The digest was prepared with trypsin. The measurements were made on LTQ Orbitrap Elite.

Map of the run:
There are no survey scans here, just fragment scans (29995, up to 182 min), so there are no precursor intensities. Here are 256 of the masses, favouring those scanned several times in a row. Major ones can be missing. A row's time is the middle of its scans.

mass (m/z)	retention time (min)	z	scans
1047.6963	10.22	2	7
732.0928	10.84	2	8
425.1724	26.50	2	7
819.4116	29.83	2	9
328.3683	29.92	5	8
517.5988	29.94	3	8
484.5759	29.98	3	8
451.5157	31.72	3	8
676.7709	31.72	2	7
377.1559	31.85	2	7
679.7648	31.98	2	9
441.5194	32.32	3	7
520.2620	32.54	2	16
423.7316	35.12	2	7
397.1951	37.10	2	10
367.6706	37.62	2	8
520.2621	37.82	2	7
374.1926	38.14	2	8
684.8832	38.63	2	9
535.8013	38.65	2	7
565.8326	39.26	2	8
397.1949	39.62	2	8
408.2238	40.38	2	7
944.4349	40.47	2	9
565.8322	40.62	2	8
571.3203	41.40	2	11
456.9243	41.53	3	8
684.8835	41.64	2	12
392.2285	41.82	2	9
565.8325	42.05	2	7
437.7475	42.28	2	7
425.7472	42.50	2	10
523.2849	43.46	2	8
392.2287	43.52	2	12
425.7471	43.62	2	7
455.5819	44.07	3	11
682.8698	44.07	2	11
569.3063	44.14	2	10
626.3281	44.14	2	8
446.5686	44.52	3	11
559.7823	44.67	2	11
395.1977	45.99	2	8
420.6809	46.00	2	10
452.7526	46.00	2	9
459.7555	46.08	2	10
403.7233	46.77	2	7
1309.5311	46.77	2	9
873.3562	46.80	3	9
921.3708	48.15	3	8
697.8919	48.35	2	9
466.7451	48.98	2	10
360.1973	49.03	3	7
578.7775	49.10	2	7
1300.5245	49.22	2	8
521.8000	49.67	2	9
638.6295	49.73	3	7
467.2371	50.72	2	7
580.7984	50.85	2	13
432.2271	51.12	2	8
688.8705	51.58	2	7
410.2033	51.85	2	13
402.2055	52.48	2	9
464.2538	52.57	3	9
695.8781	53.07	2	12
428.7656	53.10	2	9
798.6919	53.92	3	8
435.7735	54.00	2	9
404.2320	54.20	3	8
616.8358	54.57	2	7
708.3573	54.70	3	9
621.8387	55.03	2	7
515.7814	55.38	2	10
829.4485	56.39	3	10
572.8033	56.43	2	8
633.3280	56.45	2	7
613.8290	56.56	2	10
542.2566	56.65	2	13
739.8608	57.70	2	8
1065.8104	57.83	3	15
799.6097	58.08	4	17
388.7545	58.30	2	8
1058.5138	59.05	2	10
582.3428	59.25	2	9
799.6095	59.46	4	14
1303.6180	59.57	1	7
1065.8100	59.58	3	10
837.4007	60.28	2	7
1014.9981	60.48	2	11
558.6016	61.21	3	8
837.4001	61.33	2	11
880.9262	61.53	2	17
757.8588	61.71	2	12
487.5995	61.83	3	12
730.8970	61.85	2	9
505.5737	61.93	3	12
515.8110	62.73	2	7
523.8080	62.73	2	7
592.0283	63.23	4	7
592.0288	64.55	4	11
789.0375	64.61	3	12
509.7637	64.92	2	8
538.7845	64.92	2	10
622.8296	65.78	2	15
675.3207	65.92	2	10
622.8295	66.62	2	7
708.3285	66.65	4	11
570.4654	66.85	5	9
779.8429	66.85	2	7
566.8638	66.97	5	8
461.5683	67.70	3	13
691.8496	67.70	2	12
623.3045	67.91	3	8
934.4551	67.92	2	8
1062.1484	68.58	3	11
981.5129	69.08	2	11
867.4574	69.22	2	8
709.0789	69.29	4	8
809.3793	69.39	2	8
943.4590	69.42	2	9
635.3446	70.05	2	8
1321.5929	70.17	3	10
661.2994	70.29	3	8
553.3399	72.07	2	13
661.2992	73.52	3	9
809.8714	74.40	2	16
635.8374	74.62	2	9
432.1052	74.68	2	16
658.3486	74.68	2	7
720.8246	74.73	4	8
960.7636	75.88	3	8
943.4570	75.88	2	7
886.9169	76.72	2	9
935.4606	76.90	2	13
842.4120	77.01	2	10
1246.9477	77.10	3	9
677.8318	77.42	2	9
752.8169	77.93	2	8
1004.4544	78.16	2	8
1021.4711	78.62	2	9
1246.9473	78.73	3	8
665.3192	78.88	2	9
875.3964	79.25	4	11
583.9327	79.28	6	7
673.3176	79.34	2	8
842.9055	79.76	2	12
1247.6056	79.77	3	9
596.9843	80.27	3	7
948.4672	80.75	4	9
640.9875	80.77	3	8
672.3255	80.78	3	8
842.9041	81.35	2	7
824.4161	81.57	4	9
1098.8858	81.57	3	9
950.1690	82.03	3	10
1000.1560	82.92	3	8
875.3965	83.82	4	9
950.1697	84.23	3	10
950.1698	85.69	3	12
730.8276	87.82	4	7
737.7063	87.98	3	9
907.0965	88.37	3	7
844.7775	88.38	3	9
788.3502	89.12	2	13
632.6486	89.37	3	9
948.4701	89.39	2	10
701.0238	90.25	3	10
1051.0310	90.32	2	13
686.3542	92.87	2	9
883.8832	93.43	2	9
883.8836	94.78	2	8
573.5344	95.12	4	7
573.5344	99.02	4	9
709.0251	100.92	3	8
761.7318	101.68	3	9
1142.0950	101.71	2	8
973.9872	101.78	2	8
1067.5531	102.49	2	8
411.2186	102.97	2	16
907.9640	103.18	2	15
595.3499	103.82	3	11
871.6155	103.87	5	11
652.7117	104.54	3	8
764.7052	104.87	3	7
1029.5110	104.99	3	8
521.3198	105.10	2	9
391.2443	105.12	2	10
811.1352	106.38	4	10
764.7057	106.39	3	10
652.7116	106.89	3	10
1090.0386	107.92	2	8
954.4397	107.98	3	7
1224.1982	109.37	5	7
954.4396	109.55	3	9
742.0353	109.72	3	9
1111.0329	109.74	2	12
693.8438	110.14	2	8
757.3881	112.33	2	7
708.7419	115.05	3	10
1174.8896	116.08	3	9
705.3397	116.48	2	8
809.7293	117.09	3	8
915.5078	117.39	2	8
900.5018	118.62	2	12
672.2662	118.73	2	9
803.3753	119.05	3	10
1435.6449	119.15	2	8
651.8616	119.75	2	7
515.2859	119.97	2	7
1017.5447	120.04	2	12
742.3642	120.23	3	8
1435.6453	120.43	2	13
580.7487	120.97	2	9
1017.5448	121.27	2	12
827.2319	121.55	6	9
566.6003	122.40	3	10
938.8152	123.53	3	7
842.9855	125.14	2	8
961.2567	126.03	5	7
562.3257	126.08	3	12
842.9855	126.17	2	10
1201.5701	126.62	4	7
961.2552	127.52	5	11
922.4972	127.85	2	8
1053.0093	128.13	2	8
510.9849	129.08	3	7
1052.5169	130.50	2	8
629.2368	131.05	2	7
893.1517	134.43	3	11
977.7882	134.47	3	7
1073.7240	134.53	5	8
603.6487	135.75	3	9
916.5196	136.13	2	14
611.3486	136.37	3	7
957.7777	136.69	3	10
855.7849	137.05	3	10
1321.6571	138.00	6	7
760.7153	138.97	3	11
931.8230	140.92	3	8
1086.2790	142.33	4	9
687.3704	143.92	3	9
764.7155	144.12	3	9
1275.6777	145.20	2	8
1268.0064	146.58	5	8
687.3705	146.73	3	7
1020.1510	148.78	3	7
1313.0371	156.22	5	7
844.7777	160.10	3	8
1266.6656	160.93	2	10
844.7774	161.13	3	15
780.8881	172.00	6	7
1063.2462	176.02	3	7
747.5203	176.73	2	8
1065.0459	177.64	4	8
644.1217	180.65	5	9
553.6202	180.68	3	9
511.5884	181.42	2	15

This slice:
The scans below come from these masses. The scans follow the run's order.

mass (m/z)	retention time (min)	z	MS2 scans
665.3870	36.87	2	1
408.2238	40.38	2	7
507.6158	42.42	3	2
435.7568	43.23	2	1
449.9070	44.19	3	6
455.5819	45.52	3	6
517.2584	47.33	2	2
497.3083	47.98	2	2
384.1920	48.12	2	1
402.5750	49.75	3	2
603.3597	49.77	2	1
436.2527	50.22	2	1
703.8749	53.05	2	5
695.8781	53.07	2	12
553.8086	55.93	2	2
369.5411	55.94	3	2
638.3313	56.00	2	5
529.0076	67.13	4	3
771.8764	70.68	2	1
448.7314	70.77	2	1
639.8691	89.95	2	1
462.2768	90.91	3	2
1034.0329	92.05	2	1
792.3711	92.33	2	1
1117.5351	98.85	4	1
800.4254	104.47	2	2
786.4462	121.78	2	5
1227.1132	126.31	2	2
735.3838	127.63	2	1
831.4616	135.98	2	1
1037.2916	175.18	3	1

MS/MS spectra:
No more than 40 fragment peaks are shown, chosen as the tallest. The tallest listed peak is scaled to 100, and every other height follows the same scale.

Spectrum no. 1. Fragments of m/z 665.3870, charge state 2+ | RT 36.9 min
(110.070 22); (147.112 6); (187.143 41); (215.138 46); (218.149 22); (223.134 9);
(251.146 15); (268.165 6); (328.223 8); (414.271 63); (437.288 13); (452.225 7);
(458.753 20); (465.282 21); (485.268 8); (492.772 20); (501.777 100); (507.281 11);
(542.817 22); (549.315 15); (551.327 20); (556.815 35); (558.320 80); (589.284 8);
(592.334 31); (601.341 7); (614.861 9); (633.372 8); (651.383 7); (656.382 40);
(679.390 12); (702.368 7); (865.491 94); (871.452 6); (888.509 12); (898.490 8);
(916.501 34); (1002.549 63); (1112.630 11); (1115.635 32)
What it could be:
  TILHSVQHPAVK (0.85)
  TILHSVQHPVAK (0.15)
The order of two neighbouring residues is in doubt.
Labelled peaks, taking the likeliest candidate: 110.070 is Imm-H | 147.112 is y1 | 187.143 is a2 | 215.138 is b2 | 268.165 is internal PAV | 328.223 is b3 | 414.271 is y4 | 437.288 is a4 | 452.225 is internal HSVQ | 458.753 is b8(2+) | 465.282 is b4 | 492.772 is y9-18(2+) | 501.777 is y9(2+) | 507.281 is b9(2+) | 549.315 is y10-18(2+) | 551.327 is y5 | 558.320 is y10(2+) | 592.334 is b11(2+) | 614.861 is y11(2+) | 633.372 is b6-18 | 651.383 is b6 | 656.382 is precursor-18(2+) | 679.390 is y6 | 865.491 is y8 | 888.509 is a8 | 898.490 is b8-18 | 916.501 is b8 | 1002.549 is y9 | 1115.635 is y10

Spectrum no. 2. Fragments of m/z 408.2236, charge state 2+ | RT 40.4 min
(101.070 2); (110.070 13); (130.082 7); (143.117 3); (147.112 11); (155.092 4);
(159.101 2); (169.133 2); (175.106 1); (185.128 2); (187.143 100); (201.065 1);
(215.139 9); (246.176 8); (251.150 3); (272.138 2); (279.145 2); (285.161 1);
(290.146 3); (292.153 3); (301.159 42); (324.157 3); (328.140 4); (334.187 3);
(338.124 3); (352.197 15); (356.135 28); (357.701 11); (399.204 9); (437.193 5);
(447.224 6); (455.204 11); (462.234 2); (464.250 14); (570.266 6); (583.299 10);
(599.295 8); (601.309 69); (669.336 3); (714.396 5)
What it could be:
  TLHVMSK (0.45)
  TIHGIM[Oxidation]K (0.15)
Another sequence also explains some of the peaks.
Labelled peaks, taking the likeliest candidate: 110.070 is Imm-H | 147.112 is y1 | 187.143 is a2 | 215.139 is b2 | 251.150 is internal LH | 292.153 is y5-18(2+) | 301.159 is y5(2+) | 334.187 is b3-18 | 352.197 is b3 | 357.701 is y6(2+) | 447.224 is y4-17 | 455.204 is internal HVMS | 464.250 is y4 | 583.299 is y5-18 | 601.309 is y5 | 669.336 is b6 | 714.396 is y6

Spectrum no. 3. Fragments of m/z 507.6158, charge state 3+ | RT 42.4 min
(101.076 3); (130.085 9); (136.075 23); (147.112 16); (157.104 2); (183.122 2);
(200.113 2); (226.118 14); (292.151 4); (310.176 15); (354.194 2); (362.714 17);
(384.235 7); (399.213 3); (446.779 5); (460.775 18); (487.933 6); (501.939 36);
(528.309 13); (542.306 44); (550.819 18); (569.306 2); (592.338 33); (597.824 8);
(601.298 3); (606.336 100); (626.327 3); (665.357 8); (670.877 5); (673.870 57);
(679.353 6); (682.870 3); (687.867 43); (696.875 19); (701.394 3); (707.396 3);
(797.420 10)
What it could be:
  RLNPSRPVYQYK (0.99)
Labelled peaks: 130.085 is y1-17 | 136.075 is Imm-Y | 147.112 is y1 | 310.176 is y2 | 362.714 is b6(2+) | 384.235 is b3 | 399.213 is y6(2+) | 460.775 is b8(2+) | 501.939 is precursor-17(3+) | 542.306 is b9(2+) | 569.306 is y9(2+) | 597.824 is b10-17(2+) | 601.298 is y4 | 606.336 is b10(2+) | 626.327 is y10(2+) | 673.870 is y11-18(2+) | 679.353 is b11-17(2+) | 682.870 is y11(2+) | 687.867 is b11(2+) | 707.396 is b6-17 | 797.420 is y6

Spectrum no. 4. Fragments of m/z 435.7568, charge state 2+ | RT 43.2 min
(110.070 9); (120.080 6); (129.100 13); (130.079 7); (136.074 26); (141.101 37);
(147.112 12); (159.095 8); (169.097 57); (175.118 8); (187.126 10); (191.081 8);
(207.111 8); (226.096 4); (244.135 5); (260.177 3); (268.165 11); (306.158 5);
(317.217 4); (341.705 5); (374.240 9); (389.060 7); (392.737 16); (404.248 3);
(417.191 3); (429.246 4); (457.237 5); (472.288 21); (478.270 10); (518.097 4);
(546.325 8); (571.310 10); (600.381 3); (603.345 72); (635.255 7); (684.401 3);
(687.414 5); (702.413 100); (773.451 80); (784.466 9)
What it could be:
  PAVGATGGLK (0.99)
Labelled peaks: 141.101 is a2 | 147.112 is y1 | 169.097 is b2 | 268.165 is b3 | 317.217 is y3 | 374.240 is y4 | 546.325 is y6 | 603.345 is y7 | 684.401 is y8-18 | 702.413 is y8 | 773.451 is y9

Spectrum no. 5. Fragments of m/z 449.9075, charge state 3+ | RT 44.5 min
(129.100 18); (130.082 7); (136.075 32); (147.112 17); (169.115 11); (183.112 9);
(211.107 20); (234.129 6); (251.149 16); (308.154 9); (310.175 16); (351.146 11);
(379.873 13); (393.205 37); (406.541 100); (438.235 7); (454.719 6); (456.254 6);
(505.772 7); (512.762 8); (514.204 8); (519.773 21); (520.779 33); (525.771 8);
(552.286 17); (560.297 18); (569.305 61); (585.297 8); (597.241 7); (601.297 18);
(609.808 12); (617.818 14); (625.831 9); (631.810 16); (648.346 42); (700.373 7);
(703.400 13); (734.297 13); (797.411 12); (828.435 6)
Against scan 3, this peptide measures about 173.12 Da lighter. Shared peaks include that scan's y1, y2, y4, y6 and y9(2+). Shifted by that mass, divided by the ion's charge: scan 3's b3 to 211.107 (b2 here), b10(2+) to 519.773 (b9(2+) here).
What it could be:
  LN[Ammonia-loss]PSRPVYQYK (0.75)
Labelled peaks: 129.100 is y1-18 | 136.075 is Imm-Y | 147.112 is y1 | 183.112 is a2 | 211.107 is b2 | 310.175 is y2 | 379.873 is y9(3+) | 438.235 is y3 | 519.773 is b9(2+) | 520.779 is y8(2+) | 560.297 is y9-18(2+) | 569.305 is y9(2+) | 601.297 is y4 | 617.818 is y10(2+) | 648.346 is b6 | 700.373 is y5 | 797.411 is y6

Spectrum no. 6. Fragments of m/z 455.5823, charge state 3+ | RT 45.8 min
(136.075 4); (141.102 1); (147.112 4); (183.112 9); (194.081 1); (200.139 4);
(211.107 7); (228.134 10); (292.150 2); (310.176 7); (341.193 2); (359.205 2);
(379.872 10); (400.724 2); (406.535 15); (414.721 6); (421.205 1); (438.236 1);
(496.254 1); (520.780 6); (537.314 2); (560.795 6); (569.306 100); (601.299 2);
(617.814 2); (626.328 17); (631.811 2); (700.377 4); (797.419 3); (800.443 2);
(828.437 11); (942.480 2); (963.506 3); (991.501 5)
Compared with scan 3, the neutral mass is about 156.10 Da lighter. Recurring here: scan 3's y1, y2, y4, y6, y9(2+) and y10(2+). Moved by the same mass: scan 3's b3 to 228.134 (b2 here).
What it could be:
  LNPSRPVYQYK (0.99)
Labelled peaks: 136.075 is Imm-Y | 147.112 is y1 | 200.139 is a2 | 211.107 is b2-17 | 228.134 is b2 | 310.176 is y2 | 341.193 is internal PSR | 379.872 is y9(3+) | 421.205 is y3-17 | 438.236 is y3 | 520.780 is y8(2+) | 537.314 is internal PSRPV | 560.795 is y9-17(2+) | 569.306 is y9(2+) | 601.299 is y4 | 617.814 is y10-17(2+) | 626.328 is y10(2+) | 700.377 is internal PSRPVY | 797.419 is y6

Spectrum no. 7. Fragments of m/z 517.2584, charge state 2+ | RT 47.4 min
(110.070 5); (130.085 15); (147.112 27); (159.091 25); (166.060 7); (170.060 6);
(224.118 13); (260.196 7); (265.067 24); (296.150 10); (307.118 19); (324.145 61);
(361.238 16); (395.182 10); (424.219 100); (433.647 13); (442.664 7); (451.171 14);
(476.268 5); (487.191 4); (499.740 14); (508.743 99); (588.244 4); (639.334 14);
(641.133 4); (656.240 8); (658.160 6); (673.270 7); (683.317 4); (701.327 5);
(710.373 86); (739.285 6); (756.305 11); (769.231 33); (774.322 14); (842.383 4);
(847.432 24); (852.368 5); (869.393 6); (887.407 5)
What it could be:
  WHAYDTIK (0.99)
Labelled peaks: 110.070 is Imm-H | 130.085 is y1-17 | 147.112 is y1 | 159.091 is Imm-W | 260.196 is y2 | 296.150 is a2 | 324.145 is b2 | 361.238 is y3 | 395.182 is b3 | 424.219 is y7(2+) | 476.268 is y4 | 487.191 is internal HAYD | 508.743 is precursor-17(2+) | 639.334 is y5 | 673.270 is b5 | 710.373 is y6 | 756.305 is b6-18 | 774.322 is b6 | 847.432 is y7 | 869.393 is b7-18 | 887.407 is b7

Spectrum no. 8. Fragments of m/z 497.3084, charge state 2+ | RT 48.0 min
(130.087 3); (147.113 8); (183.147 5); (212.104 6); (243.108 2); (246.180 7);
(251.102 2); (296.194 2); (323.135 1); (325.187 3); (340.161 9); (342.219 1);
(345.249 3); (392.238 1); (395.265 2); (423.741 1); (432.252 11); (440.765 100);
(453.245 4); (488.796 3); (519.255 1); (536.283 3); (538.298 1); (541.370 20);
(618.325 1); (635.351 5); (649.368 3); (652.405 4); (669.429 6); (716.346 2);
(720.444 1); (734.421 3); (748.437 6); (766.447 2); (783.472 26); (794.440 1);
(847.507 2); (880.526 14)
What it could be:
  LPNQPVVVK (0.99)
Labelled peaks: 130.087 is y1-17 | 147.113 is y1 | 183.147 is a2 | 212.104 is internal PN | 243.108 is internal NQ | 246.180 is y2 | 296.194 is internal PVV | 325.187 is b3 | 340.161 is internal PNQ | 345.249 is y3 | 392.238 is y7(2+) | 395.265 is internal PVVV | 432.252 is y8-17(2+) | 440.765 is y8(2+) | 453.245 is b4 | 488.796 is precursor-17(2+) | 536.283 is internal PNQPV | 541.370 is y5 | 635.351 is internal PNQPVV | 649.368 is b6 | 652.405 is y6-17 | 669.429 is y6 | 720.444 is a7 | 748.437 is b7 | 766.447 is y7-17 | 783.472 is y7 | 847.507 is b8 | 880.526 is y8

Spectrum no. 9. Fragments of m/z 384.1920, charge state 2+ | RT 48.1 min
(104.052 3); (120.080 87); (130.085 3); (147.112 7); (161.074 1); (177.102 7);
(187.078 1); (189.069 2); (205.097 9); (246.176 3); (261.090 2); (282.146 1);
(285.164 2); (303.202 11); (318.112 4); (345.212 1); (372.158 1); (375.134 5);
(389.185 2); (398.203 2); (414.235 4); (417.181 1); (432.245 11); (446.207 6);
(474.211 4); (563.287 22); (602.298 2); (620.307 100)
What it could be:
  FGMEGVK (0.99)
Labelled peaks: 104.052 is Imm-M | 120.080 is Imm-F | 130.085 is y1-17 | 147.112 is y1 | 161.074 is internal GM-28 | 177.102 is a2 | 189.069 is internal GM | 205.097 is b2 | 261.090 is internal ME | 282.146 is y5(2+) | 303.202 is y3 | 318.112 is internal GME | 375.134 is internal GMEG | 414.235 is y4-18 | 417.181 is internal MEGV | 432.245 is y4 | 563.287 is y5 | 602.298 is y6-18 | 620.307 is y6

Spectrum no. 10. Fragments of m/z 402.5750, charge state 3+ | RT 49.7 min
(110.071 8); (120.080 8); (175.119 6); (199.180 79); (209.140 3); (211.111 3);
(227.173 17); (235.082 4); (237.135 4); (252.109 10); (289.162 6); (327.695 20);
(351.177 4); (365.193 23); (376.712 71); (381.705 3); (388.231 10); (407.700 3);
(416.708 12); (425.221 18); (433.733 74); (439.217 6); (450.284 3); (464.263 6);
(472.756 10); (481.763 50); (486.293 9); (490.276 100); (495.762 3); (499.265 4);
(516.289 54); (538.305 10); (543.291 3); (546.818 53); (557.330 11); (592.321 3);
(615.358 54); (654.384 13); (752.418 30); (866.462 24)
What it could be:
  LIINHVQVNR (0.99)
Labelled peaks: 110.071 is Imm-H | 175.119 is y1 | 199.180 is a2 | 209.140 is internal HV-28 | 227.173 is b2 | 237.135 is internal HV | 252.109 is internal NH | 289.162 is y2 | 351.177 is internal NHV | 365.193 is internal INH | 376.712 is y6(2+) | 388.231 is y3 | 425.221 is y7-17(2+) | 433.733 is y7(2+) | 464.263 is internal INHV | 481.763 is y8-17(2+) | 490.276 is y8(2+) | 499.265 is y4-17 | 516.289 is y4 | 538.305 is y9-17(2+) | 546.818 is y9(2+) | 615.358 is y5 | 752.418 is y6 | 866.462 is y7

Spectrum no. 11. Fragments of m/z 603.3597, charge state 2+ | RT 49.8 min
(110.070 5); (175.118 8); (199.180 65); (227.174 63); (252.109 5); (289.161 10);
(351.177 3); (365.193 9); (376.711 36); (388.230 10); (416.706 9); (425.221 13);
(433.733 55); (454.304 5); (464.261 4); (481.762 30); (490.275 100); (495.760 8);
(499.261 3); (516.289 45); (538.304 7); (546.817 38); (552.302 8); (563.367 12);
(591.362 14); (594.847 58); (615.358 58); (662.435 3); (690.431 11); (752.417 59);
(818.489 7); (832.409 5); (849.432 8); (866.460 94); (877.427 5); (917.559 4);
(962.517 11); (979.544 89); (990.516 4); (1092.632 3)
Same neutral mass as scan 10, at another charge and at about the same time. Recurring here: scan 10's y4, y5, y6, y6(2+), y7, y7(2+), y8(2+) and y9(2+).
What it could be:
  LIINHVQVNR (0.99)
Labelled peaks: 110.070 is Imm-H | 175.118 is y1 | 199.180 is a2 | 227.174 is b2 | 252.109 is internal NH | 289.161 is y2 | 351.177 is internal NHV | 365.193 is internal INH | 376.711 is y6(2+) | 388.230 is y3 | 425.221 is y7-17(2+) | 433.733 is y7(2+) | 454.304 is b4 | 464.261 is internal INHV | 481.762 is y8-17(2+) | 490.275 is y8(2+) | 499.261 is y4-17 | 516.289 is y4 | 538.304 is y9-17(2+) | 546.817 is y9(2+) | 563.367 is a5 | 591.362 is b5 | 594.847 is precursor-17(2+) | 615.358 is y5 | 662.435 is a6 | 690.431 is b6 | 752.417 is y6 | 818.489 is b7 | 849.432 is y7-17 | 866.460 is y7 | 917.559 is b8 | 962.517 is y8-17 | 979.544 is y8 | 1092.632 is y9

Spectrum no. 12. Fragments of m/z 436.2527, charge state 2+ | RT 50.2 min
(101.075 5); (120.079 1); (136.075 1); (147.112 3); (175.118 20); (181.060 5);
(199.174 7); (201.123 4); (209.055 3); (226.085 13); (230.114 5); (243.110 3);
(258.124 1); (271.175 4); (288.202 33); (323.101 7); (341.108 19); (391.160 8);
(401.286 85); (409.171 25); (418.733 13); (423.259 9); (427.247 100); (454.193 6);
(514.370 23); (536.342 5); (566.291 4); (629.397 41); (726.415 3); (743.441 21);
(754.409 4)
What it could be:
  QNDILLR (0.99)
Labelled peaks: 175.118 is y1 | 226.085 is b2-17 | 243.110 is b2 | 271.175 is y2-17 | 288.202 is y2 | 341.108 is b3-17 | 401.286 is y3 | 427.247 is precursor-18(2+) | 454.193 is b4-17 | 514.370 is y4 | 566.291 is b5-18 | 629.397 is y5 | 726.415 is y6-17 | 743.441 is y6

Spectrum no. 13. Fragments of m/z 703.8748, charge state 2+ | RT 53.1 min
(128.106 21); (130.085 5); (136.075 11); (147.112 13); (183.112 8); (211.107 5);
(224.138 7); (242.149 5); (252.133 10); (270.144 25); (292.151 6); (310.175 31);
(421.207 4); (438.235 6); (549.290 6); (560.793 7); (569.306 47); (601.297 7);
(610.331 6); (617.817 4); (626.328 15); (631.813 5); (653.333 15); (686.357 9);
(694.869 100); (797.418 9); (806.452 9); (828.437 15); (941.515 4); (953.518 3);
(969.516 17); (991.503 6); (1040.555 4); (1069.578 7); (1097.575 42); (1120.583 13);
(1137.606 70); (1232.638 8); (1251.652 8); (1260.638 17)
Relative to scan 6, the neutral mass is about 42.01 Da heavier. Recurring here: that scan's y1, y2, y3, y4, y6, y9(2+) and y10(2+). Shifted by that mass: scan 6's b2 to 270.144.
What it could be:
  [Acetyl]-LNPSRPVYQYK (0.80)
Labelled peaks: 128.106 is a1 | 130.085 is y1-17 | 136.075 is Imm-Y | 147.112 is y1 | 242.149 is a2 | 252.133 is b2-18 | 270.144 is b2 | 310.175 is y2 | 421.207 is y3-17 | 438.235 is y3 | 549.290 is b9(2+) | 560.793 is y9-17(2+) | 569.306 is y9(2+) | 601.297 is y4 | 610.331 is b5 | 617.817 is y10-17(2+) | 626.328 is y10(2+) | 694.869 is precursor-18(2+) | 797.418 is y6 | 806.452 is b7 | 941.515 is a8 | 953.518 is y7 | 969.516 is b8 | 1040.555 is y8 | 1069.578 is a9 | 1097.575 is b9 | 1120.583 is y9-17 | 1137.606 is y9 | 1232.638 is a10 | 1251.652 is y10 | 1260.638 is b10

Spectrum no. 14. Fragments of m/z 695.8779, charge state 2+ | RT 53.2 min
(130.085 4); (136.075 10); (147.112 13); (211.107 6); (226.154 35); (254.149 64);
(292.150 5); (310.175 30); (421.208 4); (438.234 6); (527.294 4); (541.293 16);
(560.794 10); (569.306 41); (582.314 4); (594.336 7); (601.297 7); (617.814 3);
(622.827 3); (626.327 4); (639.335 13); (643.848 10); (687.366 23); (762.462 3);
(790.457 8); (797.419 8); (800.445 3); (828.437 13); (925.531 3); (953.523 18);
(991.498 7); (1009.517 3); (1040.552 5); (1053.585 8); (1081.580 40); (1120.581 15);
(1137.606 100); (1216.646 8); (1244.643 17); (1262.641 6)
Compared with scan 6, this peptide measures about 26.02 Da heavier. Recurring here: scan 6's y1, y2, y4, y6, y9(2+) and y10(2+). Moved by the same mass: that scan's b2 to 254.149.
What it could be:
  [Delta:H(2)C(2)]-LNPSRPVYQYK (0.55)
Labelled peaks: 130.085 is y1-17 | 136.075 is Imm-Y | 147.112 is y1 | 226.154 is a2 | 254.149 is b2 | 310.175 is y2 | 421.208 is b4-17 | 438.234 is b4 | 541.293 is b9(2+) | 560.794 is y9-17(2+) | 569.306 is y9(2+) | 594.336 is b5 | 601.297 is y4 | 617.814 is y10-17(2+) | 622.827 is b10(2+) | 626.327 is y10(2+) | 687.366 is precursor-17(2+) | 762.462 is a7 | 790.457 is b7 | 797.419 is y6 | 925.531 is a8 | 953.523 is b8 | 1040.552 is y8 | 1053.585 is a9 | 1081.580 is b9 | 1120.581 is y9-17 | 1137.606 is y9 | 1216.646 is a10 | 1244.643 is b10

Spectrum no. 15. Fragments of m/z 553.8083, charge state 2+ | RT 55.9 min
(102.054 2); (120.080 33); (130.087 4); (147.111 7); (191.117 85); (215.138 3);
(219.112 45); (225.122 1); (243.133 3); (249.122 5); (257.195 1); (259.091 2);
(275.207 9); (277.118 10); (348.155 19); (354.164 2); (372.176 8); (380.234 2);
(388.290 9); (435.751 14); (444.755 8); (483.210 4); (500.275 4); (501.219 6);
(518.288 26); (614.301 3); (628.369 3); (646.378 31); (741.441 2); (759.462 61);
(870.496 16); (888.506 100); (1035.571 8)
What it could be:
  AFEIEELKK (0.50)
  AFELEELKK (0.50)
Mass alone cannot separate the I and L versions.
Labelled peaks, taking the likeliest candidate: 102.054 is Imm-E | 120.080 is Imm-F | 130.087 is y1-17 | 147.111 is y1 | 191.117 is a2 | 215.138 is internal EI-28 | 219.112 is b2 | 225.122 is internal EI-18 | 243.133 is internal EI | 249.122 is internal FE-28 | 257.195 is y2-18 | 259.091 is internal EE | 275.207 is y2 | 277.118 is internal FE | 348.155 is b3 | 354.164 is internal EIE-18 | 372.176 is internal EIE | 380.234 is y6(2+) | 388.290 is y3 | 435.751 is y7-18(2+) | 444.755 is y7(2+) | 500.275 is internal EELK | 501.219 is internal EIEE | 518.288 is y8(2+) | 628.369 is y5-18 | 646.378 is y5 | 759.462 is y6 | 870.496 is y7-18 | 888.506 is y7 | 1035.571 is y8

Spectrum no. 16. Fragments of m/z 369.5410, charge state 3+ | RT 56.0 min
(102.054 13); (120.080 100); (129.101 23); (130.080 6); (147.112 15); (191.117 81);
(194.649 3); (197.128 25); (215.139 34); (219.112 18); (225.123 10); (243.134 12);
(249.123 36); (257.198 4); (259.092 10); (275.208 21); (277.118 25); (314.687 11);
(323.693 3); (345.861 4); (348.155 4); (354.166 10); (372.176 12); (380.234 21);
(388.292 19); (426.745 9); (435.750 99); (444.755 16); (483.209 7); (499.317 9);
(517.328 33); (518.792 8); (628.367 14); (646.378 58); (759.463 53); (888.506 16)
What it could be:
  AFEIEELKK (0.50)
  AFELEELKK (0.50)
Mass alone cannot separate the I and L versions.
Labelled peaks, taking the likeliest candidate: 102.054 is Imm-E | 120.080 is Imm-F | 129.101 is y1-18 | 147.112 is y1 | 191.117 is a2 | 194.649 is y3(2+) | 215.139 is internal EI-28 | 219.112 is b2 | 225.123 is internal EI-18 | 243.134 is internal EI | 249.123 is internal FE-28 | 257.198 is y2-18 | 259.092 is internal EE | 275.208 is y2 | 277.118 is internal FE | 314.687 is y5-18(2+) | 323.693 is y5(2+) | 345.861 is y8(3+) | 348.155 is b3 | 354.166 is internal EIE-18 | 372.176 is internal EIE | 380.234 is y6(2+) | 388.292 is y3 | 435.750 is y7-18(2+) | 444.755 is y7(2+) | 628.367 is y5-18 | 646.378 is y5 | 759.463 is y6 | 888.506 is y7

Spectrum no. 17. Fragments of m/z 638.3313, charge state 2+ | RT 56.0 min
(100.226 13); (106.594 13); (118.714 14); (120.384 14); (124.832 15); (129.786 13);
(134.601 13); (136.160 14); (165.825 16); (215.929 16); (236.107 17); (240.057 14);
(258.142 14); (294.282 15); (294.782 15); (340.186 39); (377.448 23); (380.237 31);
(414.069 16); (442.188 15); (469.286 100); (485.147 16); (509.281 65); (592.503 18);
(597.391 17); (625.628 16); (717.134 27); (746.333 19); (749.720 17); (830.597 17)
What it could be: unidentified

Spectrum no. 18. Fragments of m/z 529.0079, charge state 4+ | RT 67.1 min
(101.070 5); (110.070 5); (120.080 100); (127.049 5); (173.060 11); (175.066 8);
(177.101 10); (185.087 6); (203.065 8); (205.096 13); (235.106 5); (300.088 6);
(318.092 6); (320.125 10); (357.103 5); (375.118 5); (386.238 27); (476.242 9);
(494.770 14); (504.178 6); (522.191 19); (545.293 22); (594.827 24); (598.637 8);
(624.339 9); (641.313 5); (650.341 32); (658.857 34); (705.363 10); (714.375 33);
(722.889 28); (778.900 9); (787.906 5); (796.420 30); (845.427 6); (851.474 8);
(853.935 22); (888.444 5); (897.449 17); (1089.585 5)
What it could be:
  FGDSDFQQVTHQVTHPAAK (0.99)
Labelled peaks: 101.070 is Imm-Q | 110.070 is Imm-H | 120.080 is Imm-F | 177.101 is a2 | 203.065 is internal DS | 205.096 is b2 | 318.092 is internal DSD | 320.125 is b3 | 375.118 is internal GDSD | 386.238 is y4 | 494.770 is y9(2+) | 504.178 is b5-18 | 545.293 is y10(2+) | 594.827 is y11(2+) | 598.637 is y16(3+) | 624.339 is y6 | 650.341 is y12-17(2+) | 658.857 is y12(2+) | 714.375 is y13-17(2+) | 722.889 is y13(2+) | 787.906 is y14-17(2+) | 796.420 is y14(2+) | 845.427 is y15-17(2+) | 851.474 is y8 | 853.935 is y15(2+) | 888.444 is y16-18(2+) | 897.449 is y16(2+) | 1089.585 is y10

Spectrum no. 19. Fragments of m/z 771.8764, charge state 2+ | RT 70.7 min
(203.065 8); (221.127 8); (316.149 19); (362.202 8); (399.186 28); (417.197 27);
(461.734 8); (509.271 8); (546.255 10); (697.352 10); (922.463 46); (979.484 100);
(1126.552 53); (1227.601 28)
What it could be:
  SDITFGPQSTFTNK (0.99)
Labelled peaks: 203.065 is b2 | 316.149 is b3 | 362.202 is y3 | 399.186 is b4-18 | 417.197 is b4 | 461.734 is y8(2+) | 509.271 is y4 | 546.255 is b5-18 | 697.352 is y6 | 922.463 is y8 | 979.484 is y9 | 1126.552 is y10 | 1227.601 is y11

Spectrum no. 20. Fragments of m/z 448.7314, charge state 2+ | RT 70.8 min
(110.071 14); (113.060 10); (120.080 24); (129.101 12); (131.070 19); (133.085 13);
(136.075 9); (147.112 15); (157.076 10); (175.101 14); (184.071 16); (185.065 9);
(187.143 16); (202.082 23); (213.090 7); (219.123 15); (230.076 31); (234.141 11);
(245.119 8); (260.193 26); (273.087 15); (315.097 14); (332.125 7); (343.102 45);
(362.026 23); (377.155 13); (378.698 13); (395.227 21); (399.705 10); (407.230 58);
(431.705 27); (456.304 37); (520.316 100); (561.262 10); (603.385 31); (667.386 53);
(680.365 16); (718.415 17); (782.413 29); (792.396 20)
What it could be:
  NDFLM[Oxidation]LK (0.99)
Labelled peaks: 120.080 is Imm-F | 129.101 is y1-18 | 147.112 is y1 | 202.082 is a2 | 230.076 is b2 | 260.193 is y2 | 407.230 is y3 | 520.316 is y4 | 603.385 is y5-64 | 667.386 is y5 | 718.415 is y6-64 | 782.413 is y6

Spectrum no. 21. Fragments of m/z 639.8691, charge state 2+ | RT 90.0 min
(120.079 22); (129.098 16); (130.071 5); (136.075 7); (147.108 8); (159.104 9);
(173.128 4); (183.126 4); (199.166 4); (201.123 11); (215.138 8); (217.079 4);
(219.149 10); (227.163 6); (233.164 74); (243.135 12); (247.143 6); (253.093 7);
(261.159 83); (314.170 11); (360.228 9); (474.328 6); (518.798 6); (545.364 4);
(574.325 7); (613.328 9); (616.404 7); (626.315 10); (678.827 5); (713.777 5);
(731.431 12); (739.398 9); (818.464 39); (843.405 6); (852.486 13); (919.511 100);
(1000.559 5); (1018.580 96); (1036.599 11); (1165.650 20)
What it could be:
  IFVTSDAATILK (0.99)
Labelled peaks: 120.079 is Imm-F | 173.128 is internal VT-28 | 201.123 is internal VT | 215.138 is internal TI | 219.149 is internal FV-28 | 233.164 is a2 | 247.143 is internal FV | 261.159 is b2 | 360.228 is b3 | 474.328 is y4 | 545.364 is y5 | 574.325 is y11-18(2+) | 616.404 is y6 | 731.431 is y7 | 818.464 is y8 | 919.511 is y9 | 1000.559 is y10-18 | 1018.580 is y10 | 1165.650 is y11

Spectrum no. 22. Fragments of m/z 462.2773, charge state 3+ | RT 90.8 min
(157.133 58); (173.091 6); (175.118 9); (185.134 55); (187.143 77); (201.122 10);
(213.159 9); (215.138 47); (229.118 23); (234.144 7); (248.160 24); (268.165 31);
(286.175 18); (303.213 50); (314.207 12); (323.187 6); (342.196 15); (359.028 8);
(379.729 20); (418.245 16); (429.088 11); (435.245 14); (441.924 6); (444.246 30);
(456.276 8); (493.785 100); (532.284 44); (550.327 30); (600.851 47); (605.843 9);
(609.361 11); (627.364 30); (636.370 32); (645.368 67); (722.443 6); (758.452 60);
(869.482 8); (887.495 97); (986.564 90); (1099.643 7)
What it could be:
  LATIVEILNDKR (0.99)
Labelled peaks: 157.133 is a2 | 173.091 is internal AT | 175.118 is y1 | 187.143 is internal TI-28 | 201.122 is internal VE-28 | 213.159 is internal IV | 215.138 is internal TI | 229.118 is internal VE | 268.165 is b3-18 | 286.175 is b3 | 303.213 is y2 | 314.207 is internal TIV | 323.187 is y5(2+) | 379.729 is y6(2+) | 418.245 is y3 | 435.245 is y7-18(2+) | 444.246 is y7(2+) | 456.276 is precursor-18(3+) | 493.785 is y8(2+) | 532.284 is y4 | 550.327 is y9(2+) | 600.851 is y10(2+) | 609.361 is b6-18 | 627.364 is b6 | 636.370 is y11(2+) | 645.368 is y5 | 722.443 is b7-18 | 758.452 is y6 | 869.482 is y7-18 | 887.495 is y7 | 986.564 is y8 | 1099.643 is y9

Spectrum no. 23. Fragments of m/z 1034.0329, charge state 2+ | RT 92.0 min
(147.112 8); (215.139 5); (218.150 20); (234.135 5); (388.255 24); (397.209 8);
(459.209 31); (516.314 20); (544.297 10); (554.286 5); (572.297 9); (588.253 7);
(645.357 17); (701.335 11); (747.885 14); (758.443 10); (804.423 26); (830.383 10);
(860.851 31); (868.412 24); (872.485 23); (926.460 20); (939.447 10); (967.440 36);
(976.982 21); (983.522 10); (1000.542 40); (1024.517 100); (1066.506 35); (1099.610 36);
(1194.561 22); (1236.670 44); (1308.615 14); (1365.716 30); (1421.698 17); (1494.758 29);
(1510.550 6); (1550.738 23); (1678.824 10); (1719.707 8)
What it could be:
  LTEDIEEHVQNLEQGLAK as its M+1 isotope (0.90)
Labelled peaks: 147.112 is y1 | 215.139 is b2 | 218.150 is y2 | 388.255 is y4 | 459.209 is b4 | 516.314 is y5 | 544.297 is a5 | 554.286 is b5-18 | 572.297 is b5 | 645.357 is y6 | 701.335 is b6 | 747.885 is y13(2+) | 758.443 is y7 | 804.423 is y14(2+) | 830.383 is b7 | 868.412 is b15(2+) | 872.485 is y8 | 926.460 is y16(2+) | 939.447 is a8 | 967.440 is b8 | 976.982 is y17(2+) | 983.522 is y9-17 | 1000.542 is y9 | 1024.517 is precursor-18(2+) | 1066.506 is b9 | 1099.610 is y10 | 1194.561 is b10 | 1236.670 is y11 | 1308.615 is b11 | 1365.716 is y12 | 1421.698 is b12 | 1494.758 is y13 | 1550.738 is b13

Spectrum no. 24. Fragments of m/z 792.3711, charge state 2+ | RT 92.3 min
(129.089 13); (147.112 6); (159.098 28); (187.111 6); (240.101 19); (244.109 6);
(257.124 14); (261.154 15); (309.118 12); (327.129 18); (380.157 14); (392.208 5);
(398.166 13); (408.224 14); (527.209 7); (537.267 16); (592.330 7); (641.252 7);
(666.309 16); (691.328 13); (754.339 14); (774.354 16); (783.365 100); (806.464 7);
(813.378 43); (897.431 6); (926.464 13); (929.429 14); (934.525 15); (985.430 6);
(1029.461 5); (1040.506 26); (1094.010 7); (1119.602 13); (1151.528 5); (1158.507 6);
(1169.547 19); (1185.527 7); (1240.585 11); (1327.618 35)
What it could be:
  QQSAENIFEEFNK (0.99)
Labelled peaks: 147.112 is y1 | 240.101 is b2-17 | 257.124 is b2 | 261.154 is y2 | 327.129 is b3-17 | 398.166 is b4-17 | 408.224 is y3 | 527.209 is b5-17 | 537.267 is y4 | 641.252 is b6-17 | 666.309 is y5 | 754.339 is b7-17 | 783.365 is precursor-18(2+) | 813.378 is y6 | 926.464 is y7 | 1029.461 is b9-18 | 1040.506 is y8 | 1151.528 is y9-18 | 1158.507 is b10-18 | 1169.547 is y9 | 1240.585 is y10 | 1327.618 is y11

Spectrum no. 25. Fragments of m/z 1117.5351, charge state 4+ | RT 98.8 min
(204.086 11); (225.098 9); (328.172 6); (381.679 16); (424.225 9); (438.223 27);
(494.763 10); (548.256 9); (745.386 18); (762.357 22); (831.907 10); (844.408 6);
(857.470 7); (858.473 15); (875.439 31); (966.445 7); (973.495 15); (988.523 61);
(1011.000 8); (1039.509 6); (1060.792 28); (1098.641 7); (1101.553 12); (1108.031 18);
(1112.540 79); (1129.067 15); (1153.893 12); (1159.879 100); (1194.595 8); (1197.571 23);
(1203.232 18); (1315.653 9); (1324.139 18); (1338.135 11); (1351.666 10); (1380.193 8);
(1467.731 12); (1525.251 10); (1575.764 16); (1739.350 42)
What it could be:
  HSHSVVDILPTETDSSIQMMHVTEKPDVSYQDIGGLDQQK as its M+2 isotope (0.85)
Labelled peaks: 225.098 is b2 | 381.679 is b7(2+) | 438.223 is b8(2+) | 494.763 is b9(2+) | 548.256 is b5 | 745.386 is y7 | 762.357 is b7 | 831.907 is y15(2+) | 844.408 is b16-18(2+) | 858.473 is y8 | 875.439 is b8 | 973.495 is y9 | 988.523 is b9 | 1011.000 is y18(2+) | 1039.509 is b19(2+) | 1101.553 is y10 | 1112.540 is precursor-18(4+) | 1129.067 is y20(2+) | 1159.879 is y31(3+) | 1194.595 is y21(2+) | 1197.571 is y32(3+) | 1203.232 is b32(3+) | 1315.653 is b12 | 1324.139 is y23(2+) | 1338.135 is b24(2+) | 1351.666 is y12 | 1467.731 is y26(2+) | 1575.764 is y28(2+)

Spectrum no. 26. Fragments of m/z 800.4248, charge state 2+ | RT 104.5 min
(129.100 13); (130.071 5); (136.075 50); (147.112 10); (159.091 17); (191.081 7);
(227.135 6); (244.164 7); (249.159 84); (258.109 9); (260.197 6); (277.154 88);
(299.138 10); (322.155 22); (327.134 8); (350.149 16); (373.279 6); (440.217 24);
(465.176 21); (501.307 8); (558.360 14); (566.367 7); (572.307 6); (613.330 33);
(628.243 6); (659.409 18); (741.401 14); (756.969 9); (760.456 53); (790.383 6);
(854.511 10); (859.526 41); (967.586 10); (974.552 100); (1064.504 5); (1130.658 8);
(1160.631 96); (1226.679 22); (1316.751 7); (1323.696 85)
What it could be:
  IYYWDVTTGQLIK (0.99)
Labelled peaks: 136.075 is Imm-Y | 147.112 is y1 | 159.091 is Imm-W | 249.159 is a2 | 260.197 is y2 | 277.154 is b2 | 299.138 is internal YY-28 | 322.155 is internal YW-28 | 327.134 is internal YY | 350.149 is internal YW | 373.279 is y3 | 440.217 is b3 | 465.176 is internal YWD | 558.360 is y5 | 572.307 is y10-17(2+) | 628.243 is internal YYWD | 659.409 is y6 | 760.456 is y7 | 859.526 is y8 | 974.552 is y9 | 1160.631 is y10 | 1323.696 is y11

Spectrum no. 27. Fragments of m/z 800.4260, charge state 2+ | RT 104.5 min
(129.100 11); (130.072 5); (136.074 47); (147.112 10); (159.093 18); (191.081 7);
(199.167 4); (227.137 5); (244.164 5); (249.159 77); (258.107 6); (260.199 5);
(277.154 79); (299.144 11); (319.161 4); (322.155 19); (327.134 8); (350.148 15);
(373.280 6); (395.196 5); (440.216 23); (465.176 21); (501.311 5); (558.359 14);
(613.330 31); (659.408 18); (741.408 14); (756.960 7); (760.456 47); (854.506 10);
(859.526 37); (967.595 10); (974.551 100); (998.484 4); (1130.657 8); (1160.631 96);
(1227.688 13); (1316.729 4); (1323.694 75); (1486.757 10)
The same precursor as scan 26 and at about the same time. Recurring here: that scan's y3, y5, y6, y7, y8, y9, y10 and y11.
What it could be:
  IYYWDVTTGQLIK (0.99)
Labelled peaks: 136.074 is Imm-Y | 147.112 is y1 | 159.093 is Imm-W | 249.159 is a2 | 260.199 is y2 | 277.154 is b2 | 322.155 is internal YW-28 | 327.134 is internal YY | 350.148 is internal YW | 373.280 is y3 | 440.216 is b3 | 465.176 is internal YWD | 558.359 is y5 | 659.408 is y6 | 760.456 is y7 | 859.526 is y8 | 974.551 is y9 | 1160.631 is y10 | 1323.694 is y11 | 1486.757 is y12

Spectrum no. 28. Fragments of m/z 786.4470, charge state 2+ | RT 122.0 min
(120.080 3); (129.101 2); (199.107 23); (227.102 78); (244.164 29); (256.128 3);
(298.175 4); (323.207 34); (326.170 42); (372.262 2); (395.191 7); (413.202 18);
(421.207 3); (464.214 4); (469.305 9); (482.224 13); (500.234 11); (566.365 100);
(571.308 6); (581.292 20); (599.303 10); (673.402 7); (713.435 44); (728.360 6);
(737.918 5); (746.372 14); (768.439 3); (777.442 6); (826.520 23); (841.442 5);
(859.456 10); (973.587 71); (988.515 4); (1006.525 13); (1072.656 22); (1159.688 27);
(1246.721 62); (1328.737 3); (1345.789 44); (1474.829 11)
What it could be:
  PEVSSVFIFPPKPK (0.99)
Labelled peaks: 120.080 is Imm-F | 129.101 is y1-18 | 199.107 is a2 | 227.102 is b2 | 244.164 is y2 | 298.175 is a3 | 323.207 is internal PPK | 326.170 is b3 | 372.262 is y3 | 395.191 is b4-18 | 413.202 is b4 | 421.207 is internal SSVF | 482.224 is b5-18 | 500.234 is b5 | 566.365 is y5 | 571.308 is a6 | 581.292 is b6-18 | 599.303 is b6 | 673.402 is y12(2+) | 713.435 is y6 | 728.360 is b7-18 | 737.918 is y13(2+) | 746.372 is b7 | 777.442 is precursor-18(2+) | 826.520 is y7 | 841.442 is b8-18 | 859.456 is b8 | 973.587 is y8 | 988.515 is b9-18 | 1006.525 is b9 | 1072.656 is y9 | 1159.688 is y10 | 1246.721 is y11 | 1345.789 is y12 | 1474.829 is y13

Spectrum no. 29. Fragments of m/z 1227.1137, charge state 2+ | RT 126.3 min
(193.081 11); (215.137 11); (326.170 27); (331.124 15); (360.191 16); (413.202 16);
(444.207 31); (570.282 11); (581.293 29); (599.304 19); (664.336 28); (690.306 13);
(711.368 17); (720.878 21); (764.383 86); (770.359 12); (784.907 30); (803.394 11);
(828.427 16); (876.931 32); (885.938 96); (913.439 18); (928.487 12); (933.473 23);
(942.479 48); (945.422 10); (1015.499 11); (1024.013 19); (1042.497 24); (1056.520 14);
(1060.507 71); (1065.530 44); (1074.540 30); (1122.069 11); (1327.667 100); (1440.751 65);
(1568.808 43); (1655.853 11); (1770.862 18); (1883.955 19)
What it could be: unknown

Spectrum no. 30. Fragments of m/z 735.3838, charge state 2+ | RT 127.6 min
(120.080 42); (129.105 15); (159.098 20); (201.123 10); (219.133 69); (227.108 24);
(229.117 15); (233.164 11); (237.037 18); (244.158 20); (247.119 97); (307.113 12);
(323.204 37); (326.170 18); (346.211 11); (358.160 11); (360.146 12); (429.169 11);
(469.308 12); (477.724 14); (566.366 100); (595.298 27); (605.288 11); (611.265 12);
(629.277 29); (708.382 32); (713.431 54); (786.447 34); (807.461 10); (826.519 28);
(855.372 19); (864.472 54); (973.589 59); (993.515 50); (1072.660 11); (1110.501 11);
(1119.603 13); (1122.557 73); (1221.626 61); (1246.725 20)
What it could be:
  VFVEEGVLSFWR as its M+2 isotope (0.90)
Labelled peaks: 120.080 is Imm-F | 346.211 is b3 | 358.160 is internal VEE | 595.298 is y4 | 708.382 is y5 | 864.472 is y7 | 993.515 is y8 | 1122.557 is y9 | 1221.626 is y10

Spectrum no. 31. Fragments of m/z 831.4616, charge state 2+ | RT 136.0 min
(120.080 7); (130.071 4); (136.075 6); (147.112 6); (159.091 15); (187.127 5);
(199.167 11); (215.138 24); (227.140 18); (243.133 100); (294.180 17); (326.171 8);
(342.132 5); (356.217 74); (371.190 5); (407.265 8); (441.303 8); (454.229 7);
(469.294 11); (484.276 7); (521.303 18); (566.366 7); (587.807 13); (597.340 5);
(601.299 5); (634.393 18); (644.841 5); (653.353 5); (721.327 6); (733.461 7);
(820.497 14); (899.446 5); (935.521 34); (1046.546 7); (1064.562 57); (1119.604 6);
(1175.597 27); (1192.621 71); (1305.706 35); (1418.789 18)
What it could be:
  IELLQEDSVLNIFK as its M+1 isotope (0.99)
Labelled peaks: 120.080 is Imm-F | 147.112 is y1 | 215.138 is a2 | 243.133 is b2 | 294.180 is y2 | 356.217 is b3 | 371.190 is internal LQE | 407.265 is y3 | 469.294 is b4 | 484.276 is internal ELLQ | 521.303 is y4 | 587.807 is y10-18(2+) | 634.393 is y5 | 644.841 is y11-17(2+) | 653.353 is y11(2+) | 733.461 is y6 | 820.497 is y7 | 935.521 is y8 | 1046.546 is y9-18 | 1064.562 is y9 | 1175.597 is y10-17 | 1192.621 is y10 | 1305.706 is y11 | 1418.789 is y12

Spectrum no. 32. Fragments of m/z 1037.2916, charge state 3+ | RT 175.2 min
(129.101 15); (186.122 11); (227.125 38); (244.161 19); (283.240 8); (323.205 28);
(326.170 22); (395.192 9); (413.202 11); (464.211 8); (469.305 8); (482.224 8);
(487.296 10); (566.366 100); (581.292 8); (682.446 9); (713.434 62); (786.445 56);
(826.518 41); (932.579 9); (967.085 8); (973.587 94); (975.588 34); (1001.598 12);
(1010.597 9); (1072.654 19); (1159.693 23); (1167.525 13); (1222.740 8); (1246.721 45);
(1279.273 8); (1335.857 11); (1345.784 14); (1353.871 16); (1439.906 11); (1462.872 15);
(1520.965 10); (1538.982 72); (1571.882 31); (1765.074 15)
What it could be:
  FKILETKIDSILHLIVIITAMINMIVK (0.60)
Labelled peaks: 129.101 is y1-18 | 186.122 is b3-18(2+) | 932.579 is b16(2+) | 1246.721 is y11 | 1345.784 is y12 | 1765.074 is b15

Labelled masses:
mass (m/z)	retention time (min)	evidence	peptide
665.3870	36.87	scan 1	TILHSVQHPAVK
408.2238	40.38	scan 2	TLHVMSK (only a guess)
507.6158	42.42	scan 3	RLNPSRPVYQYK
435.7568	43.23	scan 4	PAVGATGGLK
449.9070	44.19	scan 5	LN[Ammonia-loss]PSRPVYQYK (uncertain)
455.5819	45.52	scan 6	LNPSRPVYQYK
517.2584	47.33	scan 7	WHAYDTIK
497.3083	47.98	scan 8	LPNQPVVVK
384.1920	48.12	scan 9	FGMEGVK
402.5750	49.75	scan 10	LIINHVQVNR
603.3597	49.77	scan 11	LIINHVQVNR
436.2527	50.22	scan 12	QNDILLR
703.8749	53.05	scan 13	[Acetyl]-LNPSRPVYQYK (uncertain)
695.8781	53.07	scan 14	[Delta:H(2)C(2)]-LNPSRPVYQYK (uncertain)
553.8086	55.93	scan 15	AFEIEELKK (I or L uncertain)
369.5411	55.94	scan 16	AFEIEELKK (I or L uncertain)
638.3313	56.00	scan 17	unknown
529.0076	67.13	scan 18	FGDSDFQQVTHQVTHPAAK
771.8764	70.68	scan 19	SDITFGPQSTFTNK
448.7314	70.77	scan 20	NDFLM[Oxidation]LK
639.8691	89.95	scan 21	IFVTSDAATILK
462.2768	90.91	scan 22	LATIVEILNDKR
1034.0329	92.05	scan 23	LTEDIEEHVQNLEQGLAK as its M+1 isotope
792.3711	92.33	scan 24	QQSAENIFEEFNK
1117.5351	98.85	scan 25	HSHSVVDILPTETDSSIQMMHVTEKPDVSYQDIGGLDQQK as its M+2 isotope
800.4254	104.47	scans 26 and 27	IYYWDVTTGQLIK
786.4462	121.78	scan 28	PEVSSVFIFPPKPK
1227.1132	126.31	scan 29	unknown
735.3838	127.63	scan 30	VFVEEGVLSFWR as its M+2 isotope
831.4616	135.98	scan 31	IELLQEDSVLNIFK as its M+1 isotope
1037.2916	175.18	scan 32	FKILETKIDSILHLIVIITAMINMIVK (uncertain)